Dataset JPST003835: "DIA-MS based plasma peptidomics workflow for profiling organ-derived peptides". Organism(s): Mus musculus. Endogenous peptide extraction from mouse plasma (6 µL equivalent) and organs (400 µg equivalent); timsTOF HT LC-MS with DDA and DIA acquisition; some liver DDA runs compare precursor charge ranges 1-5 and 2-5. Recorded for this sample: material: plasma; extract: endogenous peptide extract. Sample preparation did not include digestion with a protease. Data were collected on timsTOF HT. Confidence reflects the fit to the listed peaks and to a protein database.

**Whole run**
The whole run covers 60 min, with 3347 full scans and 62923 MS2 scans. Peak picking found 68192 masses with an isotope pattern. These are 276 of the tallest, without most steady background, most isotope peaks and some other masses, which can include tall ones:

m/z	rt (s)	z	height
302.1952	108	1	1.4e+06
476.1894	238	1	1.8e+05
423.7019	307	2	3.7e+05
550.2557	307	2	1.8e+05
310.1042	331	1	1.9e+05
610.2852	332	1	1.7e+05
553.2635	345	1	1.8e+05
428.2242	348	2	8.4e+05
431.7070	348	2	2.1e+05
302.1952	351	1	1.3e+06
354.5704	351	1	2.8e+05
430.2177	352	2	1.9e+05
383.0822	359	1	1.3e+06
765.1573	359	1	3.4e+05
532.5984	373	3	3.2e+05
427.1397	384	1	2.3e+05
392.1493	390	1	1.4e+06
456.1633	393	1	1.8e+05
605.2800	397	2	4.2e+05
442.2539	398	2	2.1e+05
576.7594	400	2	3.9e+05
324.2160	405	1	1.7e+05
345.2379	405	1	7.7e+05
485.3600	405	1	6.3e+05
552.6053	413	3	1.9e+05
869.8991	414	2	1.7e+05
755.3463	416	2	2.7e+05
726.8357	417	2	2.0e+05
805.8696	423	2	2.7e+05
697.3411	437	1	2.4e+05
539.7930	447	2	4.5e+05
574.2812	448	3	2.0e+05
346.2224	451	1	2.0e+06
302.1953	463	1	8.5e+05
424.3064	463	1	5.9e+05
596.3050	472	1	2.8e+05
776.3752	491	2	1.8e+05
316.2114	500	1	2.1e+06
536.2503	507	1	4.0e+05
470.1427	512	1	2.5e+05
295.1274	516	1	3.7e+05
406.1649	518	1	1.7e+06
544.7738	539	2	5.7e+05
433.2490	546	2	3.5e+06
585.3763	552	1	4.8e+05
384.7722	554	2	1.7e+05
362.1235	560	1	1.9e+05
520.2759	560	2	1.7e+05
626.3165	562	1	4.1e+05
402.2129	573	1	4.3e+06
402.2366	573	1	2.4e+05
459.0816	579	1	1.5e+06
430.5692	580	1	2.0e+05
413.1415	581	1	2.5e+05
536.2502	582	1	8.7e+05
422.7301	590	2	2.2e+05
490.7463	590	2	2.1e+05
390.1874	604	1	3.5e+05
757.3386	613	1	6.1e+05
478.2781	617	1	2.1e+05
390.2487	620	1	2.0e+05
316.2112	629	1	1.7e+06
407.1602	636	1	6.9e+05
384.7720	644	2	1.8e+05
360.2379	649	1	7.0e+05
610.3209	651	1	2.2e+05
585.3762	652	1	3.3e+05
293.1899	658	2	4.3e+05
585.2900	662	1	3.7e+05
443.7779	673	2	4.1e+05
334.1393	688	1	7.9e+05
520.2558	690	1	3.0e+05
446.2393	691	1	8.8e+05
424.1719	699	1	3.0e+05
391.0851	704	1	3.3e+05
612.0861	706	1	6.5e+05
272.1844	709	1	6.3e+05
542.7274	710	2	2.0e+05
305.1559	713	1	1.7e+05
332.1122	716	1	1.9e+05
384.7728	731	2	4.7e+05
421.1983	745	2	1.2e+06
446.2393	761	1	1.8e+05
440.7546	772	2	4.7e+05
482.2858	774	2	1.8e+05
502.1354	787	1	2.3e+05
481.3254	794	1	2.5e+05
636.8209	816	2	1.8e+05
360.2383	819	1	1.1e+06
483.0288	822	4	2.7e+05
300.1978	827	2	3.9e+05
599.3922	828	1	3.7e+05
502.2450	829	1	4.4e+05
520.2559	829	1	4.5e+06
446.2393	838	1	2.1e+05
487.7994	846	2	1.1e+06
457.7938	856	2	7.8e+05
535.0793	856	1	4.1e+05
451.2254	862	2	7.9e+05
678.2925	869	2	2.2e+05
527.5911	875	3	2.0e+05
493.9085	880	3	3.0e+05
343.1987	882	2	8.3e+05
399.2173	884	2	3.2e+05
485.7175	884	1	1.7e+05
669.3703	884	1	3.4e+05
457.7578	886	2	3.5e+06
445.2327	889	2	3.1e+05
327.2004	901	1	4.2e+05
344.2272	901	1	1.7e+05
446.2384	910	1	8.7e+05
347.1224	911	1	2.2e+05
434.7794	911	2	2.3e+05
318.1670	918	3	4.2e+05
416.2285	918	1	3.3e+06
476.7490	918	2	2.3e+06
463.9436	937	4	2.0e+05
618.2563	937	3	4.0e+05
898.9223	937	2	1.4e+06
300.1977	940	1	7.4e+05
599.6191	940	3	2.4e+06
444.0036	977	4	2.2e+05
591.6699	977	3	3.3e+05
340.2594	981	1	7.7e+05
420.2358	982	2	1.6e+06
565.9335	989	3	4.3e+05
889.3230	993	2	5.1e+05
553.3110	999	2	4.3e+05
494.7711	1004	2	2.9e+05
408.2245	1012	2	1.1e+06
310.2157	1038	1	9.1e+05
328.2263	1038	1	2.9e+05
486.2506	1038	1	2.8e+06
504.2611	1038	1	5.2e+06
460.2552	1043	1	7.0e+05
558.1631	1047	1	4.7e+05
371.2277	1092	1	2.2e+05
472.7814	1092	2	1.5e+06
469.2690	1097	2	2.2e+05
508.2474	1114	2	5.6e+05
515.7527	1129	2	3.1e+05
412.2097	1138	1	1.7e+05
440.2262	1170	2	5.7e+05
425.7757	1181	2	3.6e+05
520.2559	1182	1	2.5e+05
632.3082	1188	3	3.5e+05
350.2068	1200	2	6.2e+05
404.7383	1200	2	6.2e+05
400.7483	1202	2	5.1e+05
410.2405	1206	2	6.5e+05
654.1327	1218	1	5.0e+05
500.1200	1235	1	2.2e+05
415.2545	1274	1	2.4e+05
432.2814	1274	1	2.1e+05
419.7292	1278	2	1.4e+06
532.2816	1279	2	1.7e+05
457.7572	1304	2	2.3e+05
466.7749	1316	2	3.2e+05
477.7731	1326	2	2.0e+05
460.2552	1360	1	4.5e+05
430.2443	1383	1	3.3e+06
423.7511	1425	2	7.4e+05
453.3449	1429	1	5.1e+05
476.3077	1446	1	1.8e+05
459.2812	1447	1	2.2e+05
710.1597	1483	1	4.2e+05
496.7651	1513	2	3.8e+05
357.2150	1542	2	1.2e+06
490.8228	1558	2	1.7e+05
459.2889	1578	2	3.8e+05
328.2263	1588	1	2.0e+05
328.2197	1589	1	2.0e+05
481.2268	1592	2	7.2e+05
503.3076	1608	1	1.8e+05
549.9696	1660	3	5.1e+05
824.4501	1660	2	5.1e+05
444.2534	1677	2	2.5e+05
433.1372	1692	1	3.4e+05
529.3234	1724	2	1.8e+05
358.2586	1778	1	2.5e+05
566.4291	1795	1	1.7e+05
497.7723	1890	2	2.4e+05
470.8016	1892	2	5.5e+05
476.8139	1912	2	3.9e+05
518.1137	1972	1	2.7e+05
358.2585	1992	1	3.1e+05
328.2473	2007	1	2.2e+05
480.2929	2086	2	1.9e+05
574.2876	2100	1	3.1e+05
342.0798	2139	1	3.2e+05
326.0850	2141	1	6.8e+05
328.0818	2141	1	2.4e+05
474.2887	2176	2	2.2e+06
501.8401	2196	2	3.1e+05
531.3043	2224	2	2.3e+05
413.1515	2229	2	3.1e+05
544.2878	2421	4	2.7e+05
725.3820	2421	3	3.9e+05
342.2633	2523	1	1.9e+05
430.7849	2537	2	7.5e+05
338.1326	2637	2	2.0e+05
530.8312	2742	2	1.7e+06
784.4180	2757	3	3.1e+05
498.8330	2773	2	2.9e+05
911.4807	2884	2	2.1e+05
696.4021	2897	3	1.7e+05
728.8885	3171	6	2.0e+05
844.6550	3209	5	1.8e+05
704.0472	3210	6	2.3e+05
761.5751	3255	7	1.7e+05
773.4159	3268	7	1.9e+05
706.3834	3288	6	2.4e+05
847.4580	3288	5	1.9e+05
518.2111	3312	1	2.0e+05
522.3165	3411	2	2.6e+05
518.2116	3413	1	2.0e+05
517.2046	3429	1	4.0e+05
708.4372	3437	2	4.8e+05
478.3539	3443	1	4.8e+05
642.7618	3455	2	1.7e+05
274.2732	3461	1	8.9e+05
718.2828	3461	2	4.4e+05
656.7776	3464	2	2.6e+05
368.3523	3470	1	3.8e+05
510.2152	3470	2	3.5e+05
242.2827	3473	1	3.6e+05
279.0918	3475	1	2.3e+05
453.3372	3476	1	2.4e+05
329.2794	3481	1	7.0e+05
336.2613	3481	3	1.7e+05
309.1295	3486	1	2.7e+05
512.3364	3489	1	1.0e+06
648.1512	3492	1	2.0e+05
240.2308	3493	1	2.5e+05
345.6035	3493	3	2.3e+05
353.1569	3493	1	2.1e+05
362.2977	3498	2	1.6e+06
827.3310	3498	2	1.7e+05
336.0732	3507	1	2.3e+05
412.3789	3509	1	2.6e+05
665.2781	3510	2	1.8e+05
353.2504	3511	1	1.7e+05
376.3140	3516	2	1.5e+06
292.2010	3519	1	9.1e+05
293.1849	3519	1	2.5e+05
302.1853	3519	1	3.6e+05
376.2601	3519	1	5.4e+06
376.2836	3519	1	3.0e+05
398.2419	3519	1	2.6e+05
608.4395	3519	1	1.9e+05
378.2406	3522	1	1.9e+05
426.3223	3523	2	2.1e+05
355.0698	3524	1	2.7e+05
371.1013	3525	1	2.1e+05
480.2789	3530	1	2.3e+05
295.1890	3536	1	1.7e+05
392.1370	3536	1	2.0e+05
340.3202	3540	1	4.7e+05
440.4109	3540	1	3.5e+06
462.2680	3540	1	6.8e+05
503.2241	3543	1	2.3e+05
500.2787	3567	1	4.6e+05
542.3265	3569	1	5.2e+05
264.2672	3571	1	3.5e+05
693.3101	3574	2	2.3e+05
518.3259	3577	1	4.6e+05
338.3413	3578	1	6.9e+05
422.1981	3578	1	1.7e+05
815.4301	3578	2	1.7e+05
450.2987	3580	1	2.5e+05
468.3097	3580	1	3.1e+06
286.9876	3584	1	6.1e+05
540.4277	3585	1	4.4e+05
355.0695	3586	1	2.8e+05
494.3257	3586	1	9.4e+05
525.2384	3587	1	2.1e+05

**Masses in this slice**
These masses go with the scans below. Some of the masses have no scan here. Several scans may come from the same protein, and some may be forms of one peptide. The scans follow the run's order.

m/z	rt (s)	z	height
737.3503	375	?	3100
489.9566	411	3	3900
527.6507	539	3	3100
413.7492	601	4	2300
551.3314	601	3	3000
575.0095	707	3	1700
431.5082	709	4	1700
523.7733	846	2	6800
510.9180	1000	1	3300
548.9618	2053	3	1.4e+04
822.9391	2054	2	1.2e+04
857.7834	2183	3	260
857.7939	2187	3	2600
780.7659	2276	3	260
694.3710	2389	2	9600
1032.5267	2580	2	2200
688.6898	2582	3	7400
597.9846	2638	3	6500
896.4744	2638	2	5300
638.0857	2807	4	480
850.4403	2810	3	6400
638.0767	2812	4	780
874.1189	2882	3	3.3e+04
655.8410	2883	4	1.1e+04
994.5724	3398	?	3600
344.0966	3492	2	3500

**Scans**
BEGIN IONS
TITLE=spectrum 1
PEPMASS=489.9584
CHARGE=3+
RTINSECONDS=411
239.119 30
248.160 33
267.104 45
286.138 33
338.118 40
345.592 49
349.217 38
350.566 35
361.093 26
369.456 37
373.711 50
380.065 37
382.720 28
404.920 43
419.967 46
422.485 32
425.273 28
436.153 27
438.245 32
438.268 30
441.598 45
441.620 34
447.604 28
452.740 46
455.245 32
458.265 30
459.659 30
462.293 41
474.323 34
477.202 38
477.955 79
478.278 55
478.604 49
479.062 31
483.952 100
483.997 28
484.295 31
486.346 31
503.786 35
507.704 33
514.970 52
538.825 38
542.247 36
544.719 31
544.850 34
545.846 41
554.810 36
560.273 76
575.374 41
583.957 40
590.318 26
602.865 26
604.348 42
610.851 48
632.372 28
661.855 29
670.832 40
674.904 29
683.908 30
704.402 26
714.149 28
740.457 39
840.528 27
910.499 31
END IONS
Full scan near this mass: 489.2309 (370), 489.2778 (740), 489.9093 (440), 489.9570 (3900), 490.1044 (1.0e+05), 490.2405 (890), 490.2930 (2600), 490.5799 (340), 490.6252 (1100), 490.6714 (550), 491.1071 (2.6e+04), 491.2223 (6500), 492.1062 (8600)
Annotation:
| m/z | ion |
|---|---|
| 248.160 | y2 |
| 267.104 | b2 |
| 382.720 | b6(2+) |
| 438.245 | b7-H2O(2+) |
| 462.293 | y4 |
| 483.952 | precursor-H2O(3+) |
| 503.786 | b8(2+) |
| 575.374 | y5 |
| 610.851 | b10(2+) |
| 674.904 | b11(2+) |
Top candidate: EHIKQKEILTKT
Conf.: 0.75
Not ruled out: none
Source protein: Apolipoprotein C-I (Apoc1, P34928), if the peptide is right

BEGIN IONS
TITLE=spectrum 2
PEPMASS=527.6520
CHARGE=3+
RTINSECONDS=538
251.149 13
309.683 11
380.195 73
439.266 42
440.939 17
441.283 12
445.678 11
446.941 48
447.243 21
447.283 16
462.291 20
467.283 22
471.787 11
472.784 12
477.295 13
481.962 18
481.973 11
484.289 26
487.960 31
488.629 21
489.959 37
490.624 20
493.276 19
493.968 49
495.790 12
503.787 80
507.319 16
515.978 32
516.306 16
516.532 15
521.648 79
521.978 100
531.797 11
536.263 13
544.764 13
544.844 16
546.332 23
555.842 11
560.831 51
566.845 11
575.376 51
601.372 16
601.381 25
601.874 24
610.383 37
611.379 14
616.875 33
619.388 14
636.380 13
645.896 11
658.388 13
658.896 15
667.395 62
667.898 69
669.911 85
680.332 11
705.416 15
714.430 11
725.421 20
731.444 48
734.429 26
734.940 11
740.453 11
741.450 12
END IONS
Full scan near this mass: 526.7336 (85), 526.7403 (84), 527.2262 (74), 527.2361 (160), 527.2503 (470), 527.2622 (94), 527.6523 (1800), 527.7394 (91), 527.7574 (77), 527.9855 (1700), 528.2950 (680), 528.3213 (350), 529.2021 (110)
Annotation:
| m/z | ion |
|---|---|
| 251.149 | HI internal |
| 380.195 | b3 |
| 439.266 | b7(2+) |
| 446.941 | y11(3+) |
| 462.291 | y4 |
| 471.787 | y8-H2O(2+) |
| 489.959 | y12(3+) |
| 493.276 | b4 |
| 503.787 | b8(2+) |
| 521.648 | precursor-H2O(3+) |
| 521.978 | precursor-NH3(3+) |
| 544.844 | y9(2+) |
| 575.376 | y5 |
| 601.381 | y10(2+) |
| 616.875 | b10(2+) |
| 658.388 | b11-H2O(2+) |
| 658.896 | b11-H2O(2+) isotope |
| 667.395 | b11(2+) |
| 667.898 | b11(2+) isotope |
| 669.911 | y11(2+) |
| 725.421 | y12-H2O(2+) |
| 731.444 | b12(2+) |
| 734.429 | y12(2+) |
Top candidate: IEHIKQKEILTKT
Conf.: 0.99
Not ruled out: none
Source protein: Apolipoprotein C-I (Apoc1, P34928)

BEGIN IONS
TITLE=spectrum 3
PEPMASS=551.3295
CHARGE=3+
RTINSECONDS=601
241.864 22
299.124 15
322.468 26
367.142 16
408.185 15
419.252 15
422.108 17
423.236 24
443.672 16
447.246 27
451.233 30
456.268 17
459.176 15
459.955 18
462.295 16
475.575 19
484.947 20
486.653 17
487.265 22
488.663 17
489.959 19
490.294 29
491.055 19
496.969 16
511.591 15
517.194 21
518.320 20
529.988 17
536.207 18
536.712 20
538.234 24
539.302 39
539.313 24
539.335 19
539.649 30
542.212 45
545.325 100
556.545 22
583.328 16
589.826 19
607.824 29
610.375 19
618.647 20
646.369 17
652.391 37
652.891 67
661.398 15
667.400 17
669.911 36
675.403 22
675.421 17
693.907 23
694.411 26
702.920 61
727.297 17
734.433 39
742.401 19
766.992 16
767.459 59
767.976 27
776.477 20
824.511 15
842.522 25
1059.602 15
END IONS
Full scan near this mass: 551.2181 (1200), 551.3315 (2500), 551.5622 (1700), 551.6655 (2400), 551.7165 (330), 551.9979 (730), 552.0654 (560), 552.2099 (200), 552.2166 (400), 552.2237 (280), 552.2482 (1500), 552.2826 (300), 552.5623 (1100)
Relative to scan 2, this peptide measures about 71.03 Da heavier. Recurring here: scan 2's y4, y11(2+), y12(2+) and y12(3+). Shifted by that mass, divided by the ion's charge: scan 2's b3 to 451.233 (b4 here), b8(2+) to 539.302 (b9(2+) here), b10(2+) to 652.391 (b11(2+) here), b11(2+) to 702.920 (b12(2+) here).
Annotation:
| m/z | ion |
|---|---|
| 423.236 | a4 |
| 451.233 | b4 |
| 462.295 | y4 |
| 489.959 | y12(3+) |
| 490.294 | y12(3+) isotope |
| 539.302 | b9(2+) |
| 545.325 | precursor-H2O(3+) |
| 652.391 | b11(2+) |
| 661.398 | y11-NH3(2+) |
| 669.911 | y11(2+) |
| 693.907 | b12-H2O(2+) |
| 694.411 | b12-NH3(2+) |
| 702.920 | b12(2+) |
| 734.433 | y12(2+) |
| 1059.602 | b9-H2O |
Top candidate: AIEHIKQKEILTKT
Conf.: 0.99
Not ruled out: none
Source protein: Apolipoprotein C-I (Apoc1, P34928)

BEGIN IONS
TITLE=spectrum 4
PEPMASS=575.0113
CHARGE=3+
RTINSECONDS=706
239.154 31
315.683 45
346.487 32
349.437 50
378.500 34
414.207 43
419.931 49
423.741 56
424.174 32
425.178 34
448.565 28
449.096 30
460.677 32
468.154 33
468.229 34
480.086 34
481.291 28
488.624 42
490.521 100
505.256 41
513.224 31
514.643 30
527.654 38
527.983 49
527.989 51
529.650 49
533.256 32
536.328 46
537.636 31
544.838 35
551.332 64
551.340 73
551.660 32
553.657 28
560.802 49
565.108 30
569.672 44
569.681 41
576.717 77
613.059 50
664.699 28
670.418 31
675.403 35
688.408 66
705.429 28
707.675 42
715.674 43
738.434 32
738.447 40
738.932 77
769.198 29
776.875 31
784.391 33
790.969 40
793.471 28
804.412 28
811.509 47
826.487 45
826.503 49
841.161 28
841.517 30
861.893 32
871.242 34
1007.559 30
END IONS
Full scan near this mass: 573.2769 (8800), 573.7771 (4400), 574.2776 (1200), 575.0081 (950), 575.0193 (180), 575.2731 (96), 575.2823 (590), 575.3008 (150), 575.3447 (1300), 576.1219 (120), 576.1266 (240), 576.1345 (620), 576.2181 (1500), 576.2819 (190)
Annotation:
| m/z | ion |
|---|---|
| 527.654 | y13(3+) |
| 527.989 | y13(3+) isotope |
| 536.328 | y9-NH3(2+) |
| 544.838 | y9(2+) |
| 551.332 | y14(3+) |
| 738.434 | b13(2+) |
| 790.969 | y13(2+) |
| 793.471 | b14-H2O(2+) |
| 826.487 | y14(2+) |
Top candidate: AAIEHIKQKEILTKT
Conf.: 0.90
Not ruled out: none
Source protein: Apolipoprotein C-I (Apoc1, P34928)

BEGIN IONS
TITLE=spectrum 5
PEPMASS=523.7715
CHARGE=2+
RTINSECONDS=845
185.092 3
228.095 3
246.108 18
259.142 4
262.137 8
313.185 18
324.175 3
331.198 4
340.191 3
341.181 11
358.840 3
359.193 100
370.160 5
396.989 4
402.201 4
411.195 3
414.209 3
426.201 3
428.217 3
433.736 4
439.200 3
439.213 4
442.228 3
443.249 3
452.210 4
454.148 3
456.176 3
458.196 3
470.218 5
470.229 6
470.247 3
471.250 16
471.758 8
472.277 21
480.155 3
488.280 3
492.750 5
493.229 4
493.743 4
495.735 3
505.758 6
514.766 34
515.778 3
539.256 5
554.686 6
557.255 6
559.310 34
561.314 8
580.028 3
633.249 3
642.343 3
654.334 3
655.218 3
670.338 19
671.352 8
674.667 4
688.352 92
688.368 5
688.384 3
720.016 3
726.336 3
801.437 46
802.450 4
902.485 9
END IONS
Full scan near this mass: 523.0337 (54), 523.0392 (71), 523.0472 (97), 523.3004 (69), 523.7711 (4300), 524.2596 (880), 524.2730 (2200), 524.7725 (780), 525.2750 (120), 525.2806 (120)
Annotation:
| m/z | ion |
|---|---|
| 228.095 | b3-H2O |
| 246.108 | b3 |
| 262.137 | y2 |
| 331.198 | a4 |
| 341.181 | b4-H2O |
| 359.193 | b4 |
| 443.249 | LESI internal |
| 470.229 | b5-H2O |
| 471.250 | y9-H2O(2+) |
| 472.277 | y4 |
| 514.766 | precursor-H2O(2+) |
| 557.255 | b6-H2O |
| 559.310 | y5 |
| 670.338 | b7-H2O |
| 688.352 | b7 |
| 801.437 | y7 |
| 902.485 | y8 |
Top candidate: SGTLESIPDK
Conf.: 0.99
Not ruled out: none
Source protein: Apolipoprotein C-I (Apoc1, P34928)

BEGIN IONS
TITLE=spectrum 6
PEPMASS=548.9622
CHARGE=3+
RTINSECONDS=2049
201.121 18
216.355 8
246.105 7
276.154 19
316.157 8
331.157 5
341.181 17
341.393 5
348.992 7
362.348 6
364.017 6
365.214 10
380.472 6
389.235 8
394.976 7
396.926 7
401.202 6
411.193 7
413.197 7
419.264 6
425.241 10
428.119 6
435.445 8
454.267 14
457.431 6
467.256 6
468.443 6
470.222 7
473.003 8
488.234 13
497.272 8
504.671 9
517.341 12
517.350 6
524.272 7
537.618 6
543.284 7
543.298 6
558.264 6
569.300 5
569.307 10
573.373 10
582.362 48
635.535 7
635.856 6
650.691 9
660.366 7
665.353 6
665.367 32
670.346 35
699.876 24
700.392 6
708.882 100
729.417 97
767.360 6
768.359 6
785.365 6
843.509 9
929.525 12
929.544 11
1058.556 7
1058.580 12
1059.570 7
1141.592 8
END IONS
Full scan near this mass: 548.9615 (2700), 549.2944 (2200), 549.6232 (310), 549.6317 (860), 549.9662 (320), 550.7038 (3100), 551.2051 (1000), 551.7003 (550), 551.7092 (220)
Annotation:
| m/z | ion |
|---|---|
| 201.121 | a2 |
| 276.154 | y2 |
| 341.181 | PDK internal |
| 365.214 | y6(2+) |
| 389.235 | y3 |
| 401.202 | GTLE internal |
| 454.267 | IPDK internal |
| 517.341 | y4 |
| 543.284 | precursor-NH3(3+) |
| 569.300 | b6-H2O |
| 582.362 | PDKLK internal |
| 665.367 | y12(2+) |
| 699.876 | y13-H2O(2+) |
| 708.882 | y13(2+) |
| 729.417 | y6 |
| 785.365 | b8-H2O |
| 929.525 | y8 |
| 1058.580 | y9 |
Top candidate: DLSGTLESIPDKLKE
Conf.: 0.99
Not ruled out: none
Source protein: Apolipoprotein C-I (Apoc1, P34928)

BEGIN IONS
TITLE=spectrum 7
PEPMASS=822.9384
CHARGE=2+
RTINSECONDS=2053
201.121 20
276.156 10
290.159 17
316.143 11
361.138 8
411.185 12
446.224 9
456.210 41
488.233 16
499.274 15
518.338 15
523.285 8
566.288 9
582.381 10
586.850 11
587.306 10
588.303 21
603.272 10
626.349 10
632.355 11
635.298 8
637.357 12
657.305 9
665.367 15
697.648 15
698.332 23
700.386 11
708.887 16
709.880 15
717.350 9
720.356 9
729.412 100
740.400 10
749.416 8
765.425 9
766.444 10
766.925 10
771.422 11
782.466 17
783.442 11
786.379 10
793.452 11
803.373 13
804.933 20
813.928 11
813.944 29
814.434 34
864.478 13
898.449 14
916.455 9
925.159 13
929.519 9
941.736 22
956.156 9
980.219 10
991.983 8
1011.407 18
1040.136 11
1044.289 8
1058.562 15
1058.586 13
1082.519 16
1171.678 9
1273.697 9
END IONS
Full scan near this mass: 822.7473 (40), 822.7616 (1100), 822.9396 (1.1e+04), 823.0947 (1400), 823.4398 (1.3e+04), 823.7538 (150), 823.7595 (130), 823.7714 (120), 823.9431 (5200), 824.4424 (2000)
Same neutral mass as scan 6, in a different charge state and at about the same time. Shared peaks include that scan's y2, y6, y8, y9, y12(2+) and y13(2+).
Annotation:
| m/z | ion |
|---|---|
| 201.121 | a2 |
| 276.156 | y2 |
| 456.210 | b5-H2O |
| 587.306 | b6 |
| 632.355 | y5 |
| 665.367 | y12(2+) |
| 698.332 | b7-H2O |
| 708.887 | y13(2+) |
| 729.412 | y6 |
| 740.400 | b14-H2O(2+) |
| 749.416 | b14(2+) |
| 765.425 | y14(2+) |
| 803.373 | b8 |
| 813.928 | precursor-H2O(2+) |
| 814.434 | precursor-NH3(2+) |
| 898.449 | b9-H2O |
| 916.455 | b9 |
| 929.519 | y8 |
| 1058.562 | y9 |
| 1171.678 | y10 |
Top candidate: DLSGTLESIPDKLKE
Conf.: 0.99
Not ruled out: none
Source protein: Apolipoprotein C-I (Apoc1, P34928)

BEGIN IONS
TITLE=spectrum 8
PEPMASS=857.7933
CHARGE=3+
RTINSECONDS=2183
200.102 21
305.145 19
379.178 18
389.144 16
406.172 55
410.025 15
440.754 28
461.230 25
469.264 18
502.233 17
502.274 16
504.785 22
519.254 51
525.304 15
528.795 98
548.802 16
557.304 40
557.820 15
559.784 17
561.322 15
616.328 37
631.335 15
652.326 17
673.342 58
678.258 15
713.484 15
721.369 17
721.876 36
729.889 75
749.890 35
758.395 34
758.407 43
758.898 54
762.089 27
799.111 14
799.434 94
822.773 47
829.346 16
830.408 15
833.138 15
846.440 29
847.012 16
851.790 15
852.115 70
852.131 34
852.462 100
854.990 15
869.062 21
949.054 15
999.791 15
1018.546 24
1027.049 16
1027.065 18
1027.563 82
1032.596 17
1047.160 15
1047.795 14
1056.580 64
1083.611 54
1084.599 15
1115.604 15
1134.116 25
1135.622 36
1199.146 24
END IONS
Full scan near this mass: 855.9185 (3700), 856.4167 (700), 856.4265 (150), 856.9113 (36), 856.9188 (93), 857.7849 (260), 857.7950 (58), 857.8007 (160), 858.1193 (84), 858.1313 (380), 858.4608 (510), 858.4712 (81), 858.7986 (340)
Annotation:
| m/z | ion |
|---|---|
| 200.102 | QA internal |
| 305.145 | y3 |
| 389.144 | b4-NH3 |
| 406.172 | b4 |
| 461.230 | y5 |
| 502.233 | b5-NH3 |
| 519.254 | b5 |
| 528.795 | y10(2+) |
| 557.304 | y11(2+) |
| 559.784 | b10(2+) |
| 616.328 | b11(2+) |
| 673.342 | b12(2+) |
| 721.369 | b13-NH3(2+) |
| 729.889 | b13(2+) |
| 749.890 | b14-NH3(2+) |
| 758.395 | b14(2+) |
| 758.898 | b14(2+) isotope |
| 846.440 | y8 |
| 851.790 | precursor-H2O(3+) |
| 852.115 | precursor-NH3(3+) |
| 852.131 | precursor-H2O(3+) isotope |
| 852.462 | precursor-H2O(3+) 2nd isotope |
| 854.990 | y16(2+) |
| 1018.546 | y19-NH3(2+) |
| 1027.065 | y19(2+) |
| 1056.580 | y10 |
| 1083.611 | y20(2+) |
| 1084.599 | b20(2+) |
| 1134.116 | b21(2+) |
Top candidate: SGNFIDQTRVLNLGPITRQGVQAS
Conf.: 0.99
Not ruled out: none
Source protein: Uromodulin (Umod, Q91X17)

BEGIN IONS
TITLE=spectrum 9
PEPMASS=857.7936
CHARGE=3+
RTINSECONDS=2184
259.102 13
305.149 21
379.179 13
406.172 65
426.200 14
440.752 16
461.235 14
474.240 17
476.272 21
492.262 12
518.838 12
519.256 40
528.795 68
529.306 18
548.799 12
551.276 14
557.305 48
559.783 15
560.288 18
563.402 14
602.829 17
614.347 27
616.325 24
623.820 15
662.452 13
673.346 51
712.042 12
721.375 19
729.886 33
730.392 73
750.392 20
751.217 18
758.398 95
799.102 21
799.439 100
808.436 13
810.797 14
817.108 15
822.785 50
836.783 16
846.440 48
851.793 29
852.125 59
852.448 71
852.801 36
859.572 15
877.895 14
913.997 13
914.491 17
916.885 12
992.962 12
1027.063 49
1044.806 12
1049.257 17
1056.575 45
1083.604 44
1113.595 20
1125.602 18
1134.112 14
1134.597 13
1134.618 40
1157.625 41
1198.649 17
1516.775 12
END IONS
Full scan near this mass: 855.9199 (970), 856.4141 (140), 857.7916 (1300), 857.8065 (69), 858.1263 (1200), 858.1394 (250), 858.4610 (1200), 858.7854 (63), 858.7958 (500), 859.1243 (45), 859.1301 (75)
Same precursor as scan 8 and at about the same time. The peaks in common include scan 8's y3, y5, y8, y10, y10(2+), y11(2+), y19(2+) and y20(2+).
Annotation:
| m/z | ion |
|---|---|
| 259.102 | b3 |
| 305.149 | y3 |
| 406.172 | b4 |
| 461.235 | y5 |
| 519.256 | b5 |
| 528.795 | y10(2+) |
| 551.276 | b10-NH3(2+) |
| 557.305 | y11(2+) |
| 559.783 | b10(2+) |
| 560.288 | b10(2+) isotope |
| 616.325 | b11(2+) |
| 673.346 | b12(2+) |
| 721.375 | b13-NH3(2+) |
| 729.886 | b13(2+) |
| 758.398 | b14(2+) |
| 846.440 | y8 |
| 851.793 | precursor-H2O(3+) |
| 852.125 | precursor-NH3(3+) |
| 913.997 | b17(2+) |
| 914.491 | b17(2+) isotope |
| 1027.063 | y19(2+) |
| 1056.575 | y10 |
| 1083.604 | y20(2+) |
| 1113.595 | y11 |
| 1125.602 | b21-NH3(2+) |
| 1134.112 | b21(2+) |
Top candidate: SGNFIDQTRVLNLGPITRQGVQAS
Conf.: 0.99
Not ruled out: none
Source protein: Uromodulin (Umod, Q91X17)

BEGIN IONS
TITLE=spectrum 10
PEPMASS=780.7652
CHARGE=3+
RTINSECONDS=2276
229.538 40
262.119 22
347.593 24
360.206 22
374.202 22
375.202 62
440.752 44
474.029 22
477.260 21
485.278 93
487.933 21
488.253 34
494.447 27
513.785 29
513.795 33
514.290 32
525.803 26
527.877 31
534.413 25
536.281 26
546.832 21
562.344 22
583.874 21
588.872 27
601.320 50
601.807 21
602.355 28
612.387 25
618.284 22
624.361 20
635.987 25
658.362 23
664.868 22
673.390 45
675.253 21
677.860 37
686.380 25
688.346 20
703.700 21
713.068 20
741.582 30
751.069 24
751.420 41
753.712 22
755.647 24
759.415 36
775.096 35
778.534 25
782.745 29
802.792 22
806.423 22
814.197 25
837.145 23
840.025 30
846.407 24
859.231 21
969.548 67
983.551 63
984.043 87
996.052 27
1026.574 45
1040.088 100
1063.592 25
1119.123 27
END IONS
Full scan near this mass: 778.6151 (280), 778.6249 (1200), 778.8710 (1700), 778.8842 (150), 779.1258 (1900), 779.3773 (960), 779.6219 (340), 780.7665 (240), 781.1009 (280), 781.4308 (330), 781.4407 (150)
Annotation:
| m/z | ion |
|---|---|
| 262.119 | b2 |
| 374.202 | y4 |
| 375.202 | b3 |
| 485.278 | y9(2+) |
| 513.785 | y10(2+) |
| 514.290 | y10(2+) isotope |
| 601.320 | b10(2+) |
| 618.284 | b5 |
| 658.362 | y6 |
| 677.860 | b12-NH3(2+) |
| 686.380 | b12(2+) |
| 759.415 | y7 |
| 775.096 | precursor-NH3(3+) |
| 969.548 | y9 |
| 983.551 | y18(2+) |
| 984.043 | b17(2+) |
| 1026.574 | y10 |
| 1040.088 | y19(2+) |
Top candidate: NFIDQTRVLNLGPITRQGVQA
Conf.: 0.90
Not ruled out: none
Source protein: Uromodulin (Umod, Q91X17)

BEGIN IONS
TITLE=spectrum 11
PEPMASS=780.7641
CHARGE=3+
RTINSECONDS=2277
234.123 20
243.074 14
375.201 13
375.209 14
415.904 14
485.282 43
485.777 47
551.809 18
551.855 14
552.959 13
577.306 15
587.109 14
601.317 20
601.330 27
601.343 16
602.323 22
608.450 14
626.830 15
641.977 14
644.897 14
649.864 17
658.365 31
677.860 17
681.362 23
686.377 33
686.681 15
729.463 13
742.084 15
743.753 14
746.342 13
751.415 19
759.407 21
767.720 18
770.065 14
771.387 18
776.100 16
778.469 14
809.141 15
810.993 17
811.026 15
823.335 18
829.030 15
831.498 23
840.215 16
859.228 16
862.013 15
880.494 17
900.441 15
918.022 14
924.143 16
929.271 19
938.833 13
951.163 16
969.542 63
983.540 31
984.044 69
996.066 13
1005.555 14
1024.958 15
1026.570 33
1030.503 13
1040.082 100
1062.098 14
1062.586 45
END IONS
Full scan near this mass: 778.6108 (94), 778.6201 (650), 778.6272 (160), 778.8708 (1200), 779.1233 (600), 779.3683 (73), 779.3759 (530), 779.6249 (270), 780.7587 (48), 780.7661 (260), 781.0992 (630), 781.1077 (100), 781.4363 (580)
Same precursor as scan 10 and at about the same time. Shared peaks include scan 10's b17(2+), y6, y7, y9, y9(2+), y10, y18(2+) and y19(2+).
Annotation:
| m/z | ion |
|---|---|
| 234.123 | a2 |
| 375.201 | b3 |
| 485.282 | y9(2+) |
| 601.317 | b10(2+) |
| 658.365 | y6 |
| 677.860 | b12-NH3(2+) |
| 686.377 | b12(2+) |
| 759.407 | y7 |
| 862.013 | y16(2+) |
| 969.542 | y9 |
| 983.540 | y18(2+) |
| 984.044 | b17(2+) |
| 1026.570 | y10 |
| 1040.082 | y19(2+) |
| 1062.098 | b19(2+) |
Top candidate: NFIDQTRVLNLGPITRQGVQA
Conf.: 0.99
Not ruled out: none
Source protein: Uromodulin (Umod, Q91X17)

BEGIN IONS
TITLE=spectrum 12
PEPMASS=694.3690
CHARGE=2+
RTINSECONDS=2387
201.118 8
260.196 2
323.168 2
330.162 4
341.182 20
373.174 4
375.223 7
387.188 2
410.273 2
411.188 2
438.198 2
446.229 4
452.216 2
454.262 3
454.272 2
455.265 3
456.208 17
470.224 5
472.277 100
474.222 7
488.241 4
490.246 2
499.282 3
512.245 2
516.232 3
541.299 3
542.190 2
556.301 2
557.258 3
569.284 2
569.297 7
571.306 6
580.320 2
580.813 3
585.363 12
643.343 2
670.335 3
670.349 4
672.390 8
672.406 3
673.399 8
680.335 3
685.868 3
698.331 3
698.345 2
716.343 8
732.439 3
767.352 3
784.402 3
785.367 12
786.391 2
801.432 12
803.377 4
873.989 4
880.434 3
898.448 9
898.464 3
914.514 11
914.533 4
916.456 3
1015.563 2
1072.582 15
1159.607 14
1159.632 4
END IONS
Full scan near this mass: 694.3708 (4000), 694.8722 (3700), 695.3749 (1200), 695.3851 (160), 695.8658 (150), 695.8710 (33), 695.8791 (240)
Compared with scan 7, the neutral mass is about 257.14 Da lighter. Recurring here: scan 7's b8 and b9. Shifted by that mass, divided by the ion's charge: that scan's y5 to 375.223 (y3 here), y6 to 472.277 (y4 here), y8 to 672.390 (y6 here), y9 to 801.432 (y7 here), y13(2+) to 580.320 (y11(2+) here).
Annotation:
| m/z | ion |
|---|---|
| 260.196 | y2 |
| 341.182 | PDK internal |
| 373.174 | b4 |
| 375.223 | y3 |
| 454.262 | y4-H2O |
| 456.208 | b5-H2O |
| 472.277 | y4 |
| 474.222 | b5 |
| 499.282 | y9-H2O(2+) |
| 569.297 | b6-H2O |
| 571.306 | y11-H2O(2+) |
| 580.320 | y11(2+) |
| 585.363 | y5 |
| 672.390 | y6 |
| 685.868 | precursor-NH3(2+) |
| 698.331 | b7-H2O |
| 716.343 | b7 |
| 784.402 | y7-NH3 |
| 785.367 | b8-H2O |
| 801.432 | y7 |
| 803.377 | b8 |
| 898.448 | b9-H2O |
| 914.514 | y8 |
| 916.456 | b9 |
| 1015.563 | y9 |
| 1072.582 | y10 |
| 1159.632 | y11 |
Top candidate: DLSGTLESIPDKL
Conf.: 0.99
Not ruled out: none
Source protein: Apolipoprotein C-I (Apoc1, P34928)

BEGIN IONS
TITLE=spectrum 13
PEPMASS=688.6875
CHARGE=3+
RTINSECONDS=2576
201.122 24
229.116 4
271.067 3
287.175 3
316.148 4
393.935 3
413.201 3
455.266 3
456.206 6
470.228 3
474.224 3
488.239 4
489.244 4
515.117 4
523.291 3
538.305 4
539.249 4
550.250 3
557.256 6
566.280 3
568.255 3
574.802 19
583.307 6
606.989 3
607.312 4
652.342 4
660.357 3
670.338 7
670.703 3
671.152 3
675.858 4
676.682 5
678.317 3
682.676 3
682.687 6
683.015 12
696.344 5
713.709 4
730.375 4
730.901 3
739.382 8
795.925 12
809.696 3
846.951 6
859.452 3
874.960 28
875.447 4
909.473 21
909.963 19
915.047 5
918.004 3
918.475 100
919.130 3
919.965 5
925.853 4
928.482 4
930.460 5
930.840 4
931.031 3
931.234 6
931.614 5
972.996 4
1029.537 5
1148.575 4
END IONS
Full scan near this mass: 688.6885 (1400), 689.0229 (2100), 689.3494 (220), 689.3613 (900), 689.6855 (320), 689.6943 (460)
Against scan 6, the neutral mass is about 419.18 Da heavier. Moved by the same mass, divided by the ion's charge: that scan's y6 to 1148.575 (y10 here), y6(2+) to 574.802 (y10(2+) here), y12(2+) to 874.960 (y16(2+) here), y13(2+) to 918.475 (y17(2+) here).
Annotation:
| m/z | ion |
|---|---|
| 201.122 | a2 |
| 229.116 | b2 |
| 316.148 | b3 |
| 413.201 | SIPD internal |
| 456.206 | b5-H2O |
| 474.224 | b5 |
| 566.280 | y10-NH3(2+) |
| 574.802 | y10(2+) |
| 678.317 | y6-NH3 |
| 682.687 | precursor-H2O(3+) |
| 683.015 | precursor-NH3(3+) |
| 730.375 | y13-H2O(2+) |
| 739.382 | y13(2+) |
| 795.925 | y14(2+) |
| 874.960 | y16(2+) |
| 909.473 | y17-H2O(2+) |
| 909.963 | y17-NH3(2+) |
| 918.475 | y17(2+) |
| 972.996 | b18(2+) |
| 1148.575 | y10 |
Top candidate: DLSGTLESIPDKLKEFGNT
Conf.: 0.90
Not ruled out: none
Source protein: Apolipoprotein C-I (Apoc1, P34928)

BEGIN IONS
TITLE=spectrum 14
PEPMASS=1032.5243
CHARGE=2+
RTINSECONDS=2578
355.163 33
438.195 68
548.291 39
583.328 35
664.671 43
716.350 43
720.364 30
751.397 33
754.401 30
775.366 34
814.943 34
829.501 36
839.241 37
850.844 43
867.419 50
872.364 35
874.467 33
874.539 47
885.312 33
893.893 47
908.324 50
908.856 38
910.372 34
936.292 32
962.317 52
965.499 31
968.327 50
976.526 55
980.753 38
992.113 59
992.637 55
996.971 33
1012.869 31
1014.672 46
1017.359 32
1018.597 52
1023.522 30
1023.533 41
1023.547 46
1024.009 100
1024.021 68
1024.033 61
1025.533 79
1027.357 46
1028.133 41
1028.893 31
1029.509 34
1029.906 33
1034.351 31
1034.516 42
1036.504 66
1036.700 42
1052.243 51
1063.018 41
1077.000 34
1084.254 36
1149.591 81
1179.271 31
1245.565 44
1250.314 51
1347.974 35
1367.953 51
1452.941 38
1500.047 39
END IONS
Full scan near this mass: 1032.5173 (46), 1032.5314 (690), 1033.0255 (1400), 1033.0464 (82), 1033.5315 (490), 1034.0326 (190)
Annotation:
| m/z | ion |
|---|---|
| 355.163 | b4-H2O |
| 438.195 | y4 |
| 716.350 | b7 |
| 1023.522 | precursor-H2O(2+) |
| 1024.009 | precursor-NH3(2+) |
| 1034.516 | y9-NH3 |
Top candidate: DLSGTLESIPDKLKEFGNT
Conf.: 0.60
Not ruled out: none
Source protein: Apolipoprotein C-I (Apoc1, P34928), if the peptide is right

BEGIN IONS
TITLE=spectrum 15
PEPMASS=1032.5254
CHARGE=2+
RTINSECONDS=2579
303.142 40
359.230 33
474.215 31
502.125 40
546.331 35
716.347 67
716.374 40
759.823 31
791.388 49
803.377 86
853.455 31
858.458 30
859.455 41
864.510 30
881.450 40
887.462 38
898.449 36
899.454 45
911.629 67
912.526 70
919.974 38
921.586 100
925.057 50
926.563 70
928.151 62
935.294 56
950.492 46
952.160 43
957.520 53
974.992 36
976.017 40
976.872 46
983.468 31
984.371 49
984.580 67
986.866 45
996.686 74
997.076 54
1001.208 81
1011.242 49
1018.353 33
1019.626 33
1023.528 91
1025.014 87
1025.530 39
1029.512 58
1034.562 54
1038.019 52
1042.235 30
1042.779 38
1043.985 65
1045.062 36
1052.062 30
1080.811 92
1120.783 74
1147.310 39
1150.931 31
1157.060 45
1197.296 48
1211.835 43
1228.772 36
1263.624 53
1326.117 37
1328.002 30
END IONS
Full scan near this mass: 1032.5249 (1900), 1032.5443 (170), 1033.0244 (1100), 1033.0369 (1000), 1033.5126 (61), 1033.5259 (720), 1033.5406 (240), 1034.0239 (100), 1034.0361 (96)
Relative to scan 12, this peptide measures about 676.31 Da heavier. The peaks in common include that scan's b5, b7 and b8.
Annotation:
| m/z | ion |
|---|---|
| 474.215 | b5 |
| 716.347 | b7 |
| 791.388 | y7-NH3 |
| 803.377 | b8 |
| 887.462 | b16(2+) |
| 898.449 | b9-H2O |
| 1023.528 | precursor-H2O(2+) |
Top candidate: DLSGTLESIPDKLKEFGNT
Conf.: 0.60
Not ruled out: none
Source protein: Apolipoprotein C-I (Apoc1, P34928), if the peptide is right

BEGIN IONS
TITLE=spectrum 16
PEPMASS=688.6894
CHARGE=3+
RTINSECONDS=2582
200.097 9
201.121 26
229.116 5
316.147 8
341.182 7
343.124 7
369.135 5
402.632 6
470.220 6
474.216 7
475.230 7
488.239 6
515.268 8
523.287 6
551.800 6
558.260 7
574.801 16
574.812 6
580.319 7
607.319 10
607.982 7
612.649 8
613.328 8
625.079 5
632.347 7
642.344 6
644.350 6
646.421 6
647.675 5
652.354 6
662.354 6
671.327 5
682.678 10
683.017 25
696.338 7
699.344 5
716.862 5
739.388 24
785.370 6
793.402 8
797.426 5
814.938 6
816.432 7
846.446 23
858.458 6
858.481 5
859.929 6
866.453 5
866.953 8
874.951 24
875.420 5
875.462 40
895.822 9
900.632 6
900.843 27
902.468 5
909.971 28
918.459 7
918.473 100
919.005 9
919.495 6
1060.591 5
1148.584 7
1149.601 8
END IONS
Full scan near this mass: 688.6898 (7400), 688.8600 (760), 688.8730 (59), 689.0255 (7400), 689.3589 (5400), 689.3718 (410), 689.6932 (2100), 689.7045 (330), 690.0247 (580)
Same precursor as scan 13 and at about the same time. The peaks in common include that scan's b2, b3, b5, y10, y10(2+), y13(2+), y16(2+) and y17(2+).
Annotation:
| m/z | ion |
|---|---|
| 201.121 | a2 |
| 229.116 | b2 |
| 316.147 | b3 |
| 341.182 | PDK internal |
| 474.216 | b5 |
| 574.801 | y10(2+) |
| 612.649 | y17(3+) |
| 682.678 | precursor-H2O(3+) |
| 683.017 | precursor-NH3(3+) |
| 739.388 | y13(2+) |
| 785.370 | b8-H2O |
| 846.446 | y15(2+) |
| 866.453 | y16-NH3(2+) |
| 866.953 | y16-NH3(2+) isotope |
| 874.951 | y16(2+) |
| 909.971 | y17-NH3(2+) |
| 918.473 | y17(2+) |
| 919.495 | y8-NH3 |
| 1148.584 | y10 |
Top candidate: DLSGTLESIPDKLKEFGNT
Conf.: 0.90
Not ruled out: none
Source protein: Apolipoprotein C-I (Apoc1, P34928)

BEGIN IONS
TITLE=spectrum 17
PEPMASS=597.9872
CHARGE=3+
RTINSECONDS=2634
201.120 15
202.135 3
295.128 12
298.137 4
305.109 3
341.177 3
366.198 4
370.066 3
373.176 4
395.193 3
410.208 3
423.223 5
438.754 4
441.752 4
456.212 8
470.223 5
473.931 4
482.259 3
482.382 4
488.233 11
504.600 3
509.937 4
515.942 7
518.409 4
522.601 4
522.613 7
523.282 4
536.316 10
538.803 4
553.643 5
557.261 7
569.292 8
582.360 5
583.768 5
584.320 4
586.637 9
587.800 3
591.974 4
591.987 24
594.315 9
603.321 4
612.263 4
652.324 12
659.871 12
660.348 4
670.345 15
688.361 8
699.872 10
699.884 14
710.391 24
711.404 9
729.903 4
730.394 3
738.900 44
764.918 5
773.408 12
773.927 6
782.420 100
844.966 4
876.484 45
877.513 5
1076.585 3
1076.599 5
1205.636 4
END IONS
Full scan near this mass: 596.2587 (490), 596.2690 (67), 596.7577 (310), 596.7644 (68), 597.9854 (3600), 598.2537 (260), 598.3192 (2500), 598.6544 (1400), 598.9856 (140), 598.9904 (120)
Against scan 6, the neutral mass is about 147.07 Da heavier. Shifted by that mass, divided by the ion's charge: scan 6's y2 to 423.223 (y3 here), y6 to 876.484 (y7 here), y8 to 1076.599 (y9 here), y9 to 1205.636 (y10 here), y12(2+) to 738.900 (y13(2+) here).
Annotation:
| m/z | ion |
|---|---|
| 201.120 | a2 |
| 295.128 | y2 |
| 298.137 | b3-H2O |
| 373.176 | b4 |
| 423.223 | y3 |
| 456.212 | b5-H2O |
| 538.803 | y9(2+) |
| 569.292 | b6-H2O |
| 582.360 | PDKLK internal |
| 591.974 | precursor-H2O(3+) |
| 594.315 | y10-H2O(2+) |
| 603.321 | y10(2+) |
| 659.871 | y11(2+) |
| 710.391 | y12(2+) |
| 711.404 | PDKLKE internal |
| 729.903 | y13-H2O(2+) |
| 730.394 | y13-NH3(2+) |
| 738.900 | y13(2+) |
| 773.408 | y14-H2O(2+) |
| 782.420 | y14(2+) |
| 876.484 | y7 |
| 1076.599 | y9 |
| 1205.636 | y10 |
Top candidate: DLSGTLESIPDKLKEF
Conf.: 0.99
Not ruled out: none
Source protein: Apolipoprotein C-I (Apoc1, P34928)

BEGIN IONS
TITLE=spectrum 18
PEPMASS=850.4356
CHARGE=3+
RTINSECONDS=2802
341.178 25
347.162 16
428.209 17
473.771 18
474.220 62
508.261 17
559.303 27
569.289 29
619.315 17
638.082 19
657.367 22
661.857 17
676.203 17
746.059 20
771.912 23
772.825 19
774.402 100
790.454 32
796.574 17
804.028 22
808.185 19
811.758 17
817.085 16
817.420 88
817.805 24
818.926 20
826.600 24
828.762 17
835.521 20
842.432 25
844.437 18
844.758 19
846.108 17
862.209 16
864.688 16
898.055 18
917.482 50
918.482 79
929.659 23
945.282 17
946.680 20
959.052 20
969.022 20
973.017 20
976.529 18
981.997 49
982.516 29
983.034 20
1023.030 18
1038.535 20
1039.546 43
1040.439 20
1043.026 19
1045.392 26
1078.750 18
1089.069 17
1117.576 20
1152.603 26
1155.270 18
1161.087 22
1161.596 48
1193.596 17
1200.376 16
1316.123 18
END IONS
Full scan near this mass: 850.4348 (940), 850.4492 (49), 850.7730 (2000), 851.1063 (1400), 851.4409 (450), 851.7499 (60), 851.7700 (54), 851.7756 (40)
Relative to scan 16, the neutral mass is about 485.24 Da heavier. Shared peaks include scan 16's b5. Shifted by that mass, divided by the ion's charge: that scan's y10(2+) to 817.420 (y14(2+) here), y13(2+) to 981.997 (y17(2+) here), y15(2+) to 1089.069 (y19(2+) here), y16(2+) to 1117.576 (y20(2+) here), y17(2+) to 1161.087 (y21(2+) here).
Annotation:
| m/z | ion |
|---|---|
| 341.178 | PDK internal |
| 474.220 | b5 |
| 569.289 | b6-H2O |
| 774.402 | y21(3+) |
| 817.420 | y14(2+) |
| 844.437 | precursor-H2O(3+) |
| 844.758 | precursor-NH3(3+) |
| 917.482 | y16(2+) |
| 973.017 | b18(2+) |
| 981.997 | y17(2+) |
| 1038.535 | y18(2+) |
| 1089.069 | y19(2+) |
| 1117.576 | y20(2+) |
| 1152.603 | y21-NH3(2+) |
| 1161.087 | y21(2+) |
| 1161.596 | y21(2+) isotope |
| 1193.596 | b22-NH3(2+) |
Top candidate: DLSGTLESIPDKLKEFGNTLEDK
Conf.: 0.90
Not ruled out: none
Source protein: Apolipoprotein C-I (Apoc1, P34928)

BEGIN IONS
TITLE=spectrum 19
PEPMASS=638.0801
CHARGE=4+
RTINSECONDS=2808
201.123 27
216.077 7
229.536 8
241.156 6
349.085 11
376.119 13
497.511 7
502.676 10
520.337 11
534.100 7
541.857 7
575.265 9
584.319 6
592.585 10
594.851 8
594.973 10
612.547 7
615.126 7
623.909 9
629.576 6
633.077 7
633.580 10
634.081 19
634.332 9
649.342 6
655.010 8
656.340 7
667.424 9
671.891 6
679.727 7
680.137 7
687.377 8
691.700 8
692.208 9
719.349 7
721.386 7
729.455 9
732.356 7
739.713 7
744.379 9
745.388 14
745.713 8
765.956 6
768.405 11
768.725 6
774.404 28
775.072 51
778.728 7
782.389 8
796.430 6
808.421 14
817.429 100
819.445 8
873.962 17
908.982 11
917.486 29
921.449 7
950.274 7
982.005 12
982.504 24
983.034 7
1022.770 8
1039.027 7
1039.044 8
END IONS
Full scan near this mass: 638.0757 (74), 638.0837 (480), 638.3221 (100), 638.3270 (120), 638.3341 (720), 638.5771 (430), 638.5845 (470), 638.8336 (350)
The same neutral mass as scan 18, at another charge and at about the same time. Recurring here: scan 18's y14(2+), y16(2+), y17(2+) and y21(3+).
Annotation:
| m/z | ion |
|---|---|
| 201.123 | a2 |
| 633.580 | precursor-H2O(4+) |
| 655.010 | y17(3+) |
| 719.349 | y6 |
| 745.388 | y20(3+) |
| 774.404 | y21(3+) |
| 808.421 | y14-H2O(2+) |
| 817.429 | y14(2+) |
| 873.962 | y15(2+) |
| 908.982 | y16-NH3(2+) |
| 917.486 | y16(2+) |
| 982.005 | y17(2+) |
| 982.504 | y17(2+) isotope |
Top candidate: DLSGTLESIPDKLKEFGNTLEDK
Conf.: 0.90
Not ruled out: none
Source protein: Apolipoprotein C-I (Apoc1, P34928)

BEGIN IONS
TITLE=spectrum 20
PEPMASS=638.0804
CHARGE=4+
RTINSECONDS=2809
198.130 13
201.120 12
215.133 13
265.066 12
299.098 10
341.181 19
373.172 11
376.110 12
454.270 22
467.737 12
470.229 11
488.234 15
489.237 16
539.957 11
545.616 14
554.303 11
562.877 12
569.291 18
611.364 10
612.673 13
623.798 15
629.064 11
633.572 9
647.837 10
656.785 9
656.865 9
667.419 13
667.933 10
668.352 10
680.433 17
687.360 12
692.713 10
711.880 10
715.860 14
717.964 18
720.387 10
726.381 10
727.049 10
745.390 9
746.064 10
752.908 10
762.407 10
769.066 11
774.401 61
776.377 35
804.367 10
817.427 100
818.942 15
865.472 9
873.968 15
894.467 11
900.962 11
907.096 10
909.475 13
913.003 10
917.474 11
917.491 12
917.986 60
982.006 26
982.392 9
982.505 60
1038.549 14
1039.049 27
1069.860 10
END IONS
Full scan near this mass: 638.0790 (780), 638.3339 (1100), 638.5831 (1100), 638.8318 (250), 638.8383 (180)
Same precursor as scan 19 and at about the same time. The peaks in common include that scan's y14(2+), y15(2+), y16(2+), y17(2+), y20(3+) and y21(3+).
Annotation:
| m/z | ion |
|---|---|
| 201.120 | a2 |
| 341.181 | PDK internal |
| 373.172 | b4 |
| 454.270 | IPDK internal |
| 569.291 | b6-H2O |
| 633.572 | precursor-H2O(4+) |
| 720.387 | b20(3+) |
| 726.381 | y19(3+) |
| 745.390 | y20(3+) |
| 774.401 | y21(3+) |
| 776.377 | y7 |
| 817.427 | y14(2+) |
| 873.968 | y15(2+) |
| 917.491 | y16(2+) |
| 982.006 | y17(2+) |
| 982.505 | y17(2+) isotope |
| 1038.549 | y18(2+) |
| 1039.049 | y18(2+) isotope |
Top candidate: DLSGTLESIPDKLKEFGNTLEDK
Conf.: 0.90
Not ruled out: none
Source protein: Apolipoprotein C-I (Apoc1, P34928)

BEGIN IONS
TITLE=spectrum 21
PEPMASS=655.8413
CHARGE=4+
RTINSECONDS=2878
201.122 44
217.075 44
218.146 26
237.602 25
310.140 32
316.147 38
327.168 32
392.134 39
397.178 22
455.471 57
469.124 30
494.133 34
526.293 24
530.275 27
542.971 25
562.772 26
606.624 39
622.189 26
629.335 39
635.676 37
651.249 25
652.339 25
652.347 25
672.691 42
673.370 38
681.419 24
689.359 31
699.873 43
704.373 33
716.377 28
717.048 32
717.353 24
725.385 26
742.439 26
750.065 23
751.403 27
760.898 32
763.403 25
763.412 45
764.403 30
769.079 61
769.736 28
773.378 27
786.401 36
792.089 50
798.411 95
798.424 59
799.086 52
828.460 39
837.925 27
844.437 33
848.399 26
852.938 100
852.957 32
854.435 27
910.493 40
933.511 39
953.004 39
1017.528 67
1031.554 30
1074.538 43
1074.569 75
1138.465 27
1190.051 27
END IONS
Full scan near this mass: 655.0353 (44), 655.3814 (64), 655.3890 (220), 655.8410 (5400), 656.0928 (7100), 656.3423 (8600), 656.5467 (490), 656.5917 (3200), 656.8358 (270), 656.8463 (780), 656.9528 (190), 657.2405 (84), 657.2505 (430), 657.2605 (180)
Against scan 20, the neutral mass is about 71.04 Da heavier. Moved by the same mass, divided by the ion's charge: that scan's y14(2+) to 852.938 (y15(2+) here), y16(2+) to 953.004 (y17(2+) here), y17(2+) to 1017.528 (y18(2+) here), y19(3+) to 750.065 (y20(3+) here), y20(3+) to 769.079 (y21(3+) here).
Annotation:
| m/z | ion |
|---|---|
| 201.122 | a2 |
| 218.146 | y2 |
| 316.147 | b3 |
| 635.676 | y17(3+) |
| 716.377 | y19(3+) |
| 750.065 | y20(3+) |
| 763.403 | b21(3+) |
| 769.079 | y21(3+) |
| 773.378 | y7-NH3 |
| 844.437 | b23(3+) |
| 852.938 | y15(2+) |
| 953.004 | y17(2+) |
| 1017.528 | y18(2+) |
Top candidate: DLSGTLESIPDKLKEFGNTLEDKA
Conf.: 0.90
Not ruled out: none
Source protein: Apolipoprotein C-I (Apoc1, P34928)

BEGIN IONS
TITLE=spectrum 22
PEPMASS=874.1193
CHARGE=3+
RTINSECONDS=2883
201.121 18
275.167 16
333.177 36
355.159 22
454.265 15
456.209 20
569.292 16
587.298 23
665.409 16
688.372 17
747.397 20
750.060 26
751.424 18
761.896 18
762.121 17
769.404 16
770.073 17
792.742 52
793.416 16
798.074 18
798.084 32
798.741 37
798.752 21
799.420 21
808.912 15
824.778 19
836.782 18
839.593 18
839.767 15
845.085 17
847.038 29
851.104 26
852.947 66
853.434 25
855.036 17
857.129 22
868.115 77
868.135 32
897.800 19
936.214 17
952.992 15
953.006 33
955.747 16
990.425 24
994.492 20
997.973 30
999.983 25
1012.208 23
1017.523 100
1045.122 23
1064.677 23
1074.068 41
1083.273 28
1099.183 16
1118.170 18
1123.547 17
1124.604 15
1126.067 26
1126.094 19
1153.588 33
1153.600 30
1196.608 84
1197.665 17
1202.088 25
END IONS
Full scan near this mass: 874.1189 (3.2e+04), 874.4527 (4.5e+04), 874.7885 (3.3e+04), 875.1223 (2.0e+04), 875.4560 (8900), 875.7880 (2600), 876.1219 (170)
Same neutral mass as scan 21, at another charge and at about the same time. The peaks in common include that scan's y15(2+), y17(2+) and y18(2+).
Annotation:
| m/z | ion |
|---|---|
| 201.121 | a2 |
| 333.177 | y3 |
| 355.159 | b4-H2O |
| 454.265 | IPDK internal |
| 456.209 | b5-H2O |
| 569.292 | b6-H2O |
| 587.298 | b6 |
| 798.084 | y22(3+) |
| 852.947 | y15(2+) |
| 868.115 | precursor-H2O(3+) |
| 953.006 | y17(2+) |
| 994.492 | y9 |
| 1017.523 | y18(2+) |
| 1074.068 | y19(2+) |
| 1123.547 | y10 |
| 1124.604 | y20(2+) |
| 1196.608 | y22(2+) |
| 1202.088 | b22(2+) |
Top candidate: DLSGTLESIPDKLKEFGNTLEDKA
Conf.: 0.90
Not ruled out: none
Source protein: Apolipoprotein C-I (Apoc1, P34928)

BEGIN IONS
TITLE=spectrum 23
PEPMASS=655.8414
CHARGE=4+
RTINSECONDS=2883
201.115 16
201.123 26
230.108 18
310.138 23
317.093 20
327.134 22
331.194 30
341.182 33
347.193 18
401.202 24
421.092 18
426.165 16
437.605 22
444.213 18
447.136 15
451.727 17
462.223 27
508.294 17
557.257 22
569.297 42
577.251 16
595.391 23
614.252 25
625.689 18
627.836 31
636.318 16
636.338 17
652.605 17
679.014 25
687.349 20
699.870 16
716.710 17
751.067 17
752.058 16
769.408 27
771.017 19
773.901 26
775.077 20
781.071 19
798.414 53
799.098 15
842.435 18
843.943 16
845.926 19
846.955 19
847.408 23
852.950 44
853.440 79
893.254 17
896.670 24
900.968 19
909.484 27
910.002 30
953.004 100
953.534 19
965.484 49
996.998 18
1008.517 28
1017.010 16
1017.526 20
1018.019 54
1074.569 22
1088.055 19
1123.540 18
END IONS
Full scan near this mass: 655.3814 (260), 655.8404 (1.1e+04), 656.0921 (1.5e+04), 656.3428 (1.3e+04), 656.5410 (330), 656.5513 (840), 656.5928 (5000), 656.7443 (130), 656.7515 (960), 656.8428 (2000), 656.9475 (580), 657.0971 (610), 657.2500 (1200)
The same precursor as scan 21 and at about the same time. Recurring here: that scan's y15(2+), y17(2+) and y18(2+).
Annotation:
| m/z | ion |
|---|---|
| 201.123 | a2 |
| 341.182 | PDK internal |
| 401.202 | GTLE internal |
| 444.213 | y4-H2O |
| 462.223 | y4 |
| 569.297 | b6-H2O |
| 843.943 | y15-H2O(2+) |
| 847.408 | y8 |
| 852.950 | y15(2+) |
| 900.968 | y16-NH3(2+) |
| 909.484 | y16(2+) |
| 953.004 | y17(2+) |
| 1008.517 | y18-H2O(2+) |
| 1017.526 | y18(2+) |
| 1123.540 | y10 |
Top candidate: DLSGTLESIPDKLKEFGNTLEDKA
Conf.: 0.90
Not ruled out: none
Source protein: Apolipoprotein C-I (Apoc1, P34928)

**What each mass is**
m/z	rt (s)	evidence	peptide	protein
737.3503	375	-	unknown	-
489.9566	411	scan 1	EHIKQKEILTKT (uncertain)	Apoc1, if the peptide is right
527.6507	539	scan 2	IEHIKQKEILTKT	Apoc1
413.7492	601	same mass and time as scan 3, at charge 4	AIEHIKQKEILTKT	Apoc1
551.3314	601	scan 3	AIEHIKQKEILTKT	Apoc1
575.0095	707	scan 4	AAIEHIKQKEILTKT	Apoc1
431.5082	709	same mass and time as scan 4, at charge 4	AAIEHIKQKEILTKT	Apoc1
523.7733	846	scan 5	SGTLESIPDK	Apoc1
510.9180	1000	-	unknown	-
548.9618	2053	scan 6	DLSGTLESIPDKLKE	Apoc1
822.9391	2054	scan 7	DLSGTLESIPDKLKE	Apoc1
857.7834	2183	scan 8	SGNFIDQTRVLNLGPITRQGVQAS	Umod
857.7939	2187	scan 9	SGNFIDQTRVLNLGPITRQGVQAS	Umod
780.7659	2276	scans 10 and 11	NFIDQTRVLNLGPITRQGVQA	Umod
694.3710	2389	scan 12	DLSGTLESIPDKL	Apoc1
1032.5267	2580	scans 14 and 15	DLSGTLESIPDKLKEFGNT (uncertain)	Apoc1, if the peptide is right
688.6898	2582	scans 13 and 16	DLSGTLESIPDKLKEFGNT	Apoc1
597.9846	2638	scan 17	DLSGTLESIPDKLKEF	Apoc1
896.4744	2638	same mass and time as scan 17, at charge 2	DLSGTLESIPDKLKEF	Apoc1
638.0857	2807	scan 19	DLSGTLESIPDKLKEFGNTLEDK	Apoc1
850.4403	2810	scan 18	DLSGTLESIPDKLKEFGNTLEDK	Apoc1
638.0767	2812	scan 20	DLSGTLESIPDKLKEFGNTLEDK	Apoc1
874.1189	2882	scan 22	DLSGTLESIPDKLKEFGNTLEDKA	Apoc1
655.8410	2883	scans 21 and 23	DLSGTLESIPDKLKEFGNTLEDKA	Apoc1
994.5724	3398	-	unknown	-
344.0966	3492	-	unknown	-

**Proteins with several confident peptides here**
- Scans 2, 3, 4, 5, 6, 7, 12, 13, 16, 17, 18, 19, 20, 21, 22 and 23: 10 peptides of Apolipoprotein C-I (Apoc1, P34928). These scans cover residues 29-52 and 54-68 of its 88 residues. Scans 1, 14 and 15 may belong here too.
- Scans 8, 9, 10 and 11: 2 peptides of Uromodulin (Umod, Q91X17). These scans cover residues 590-613 of its 642 residues.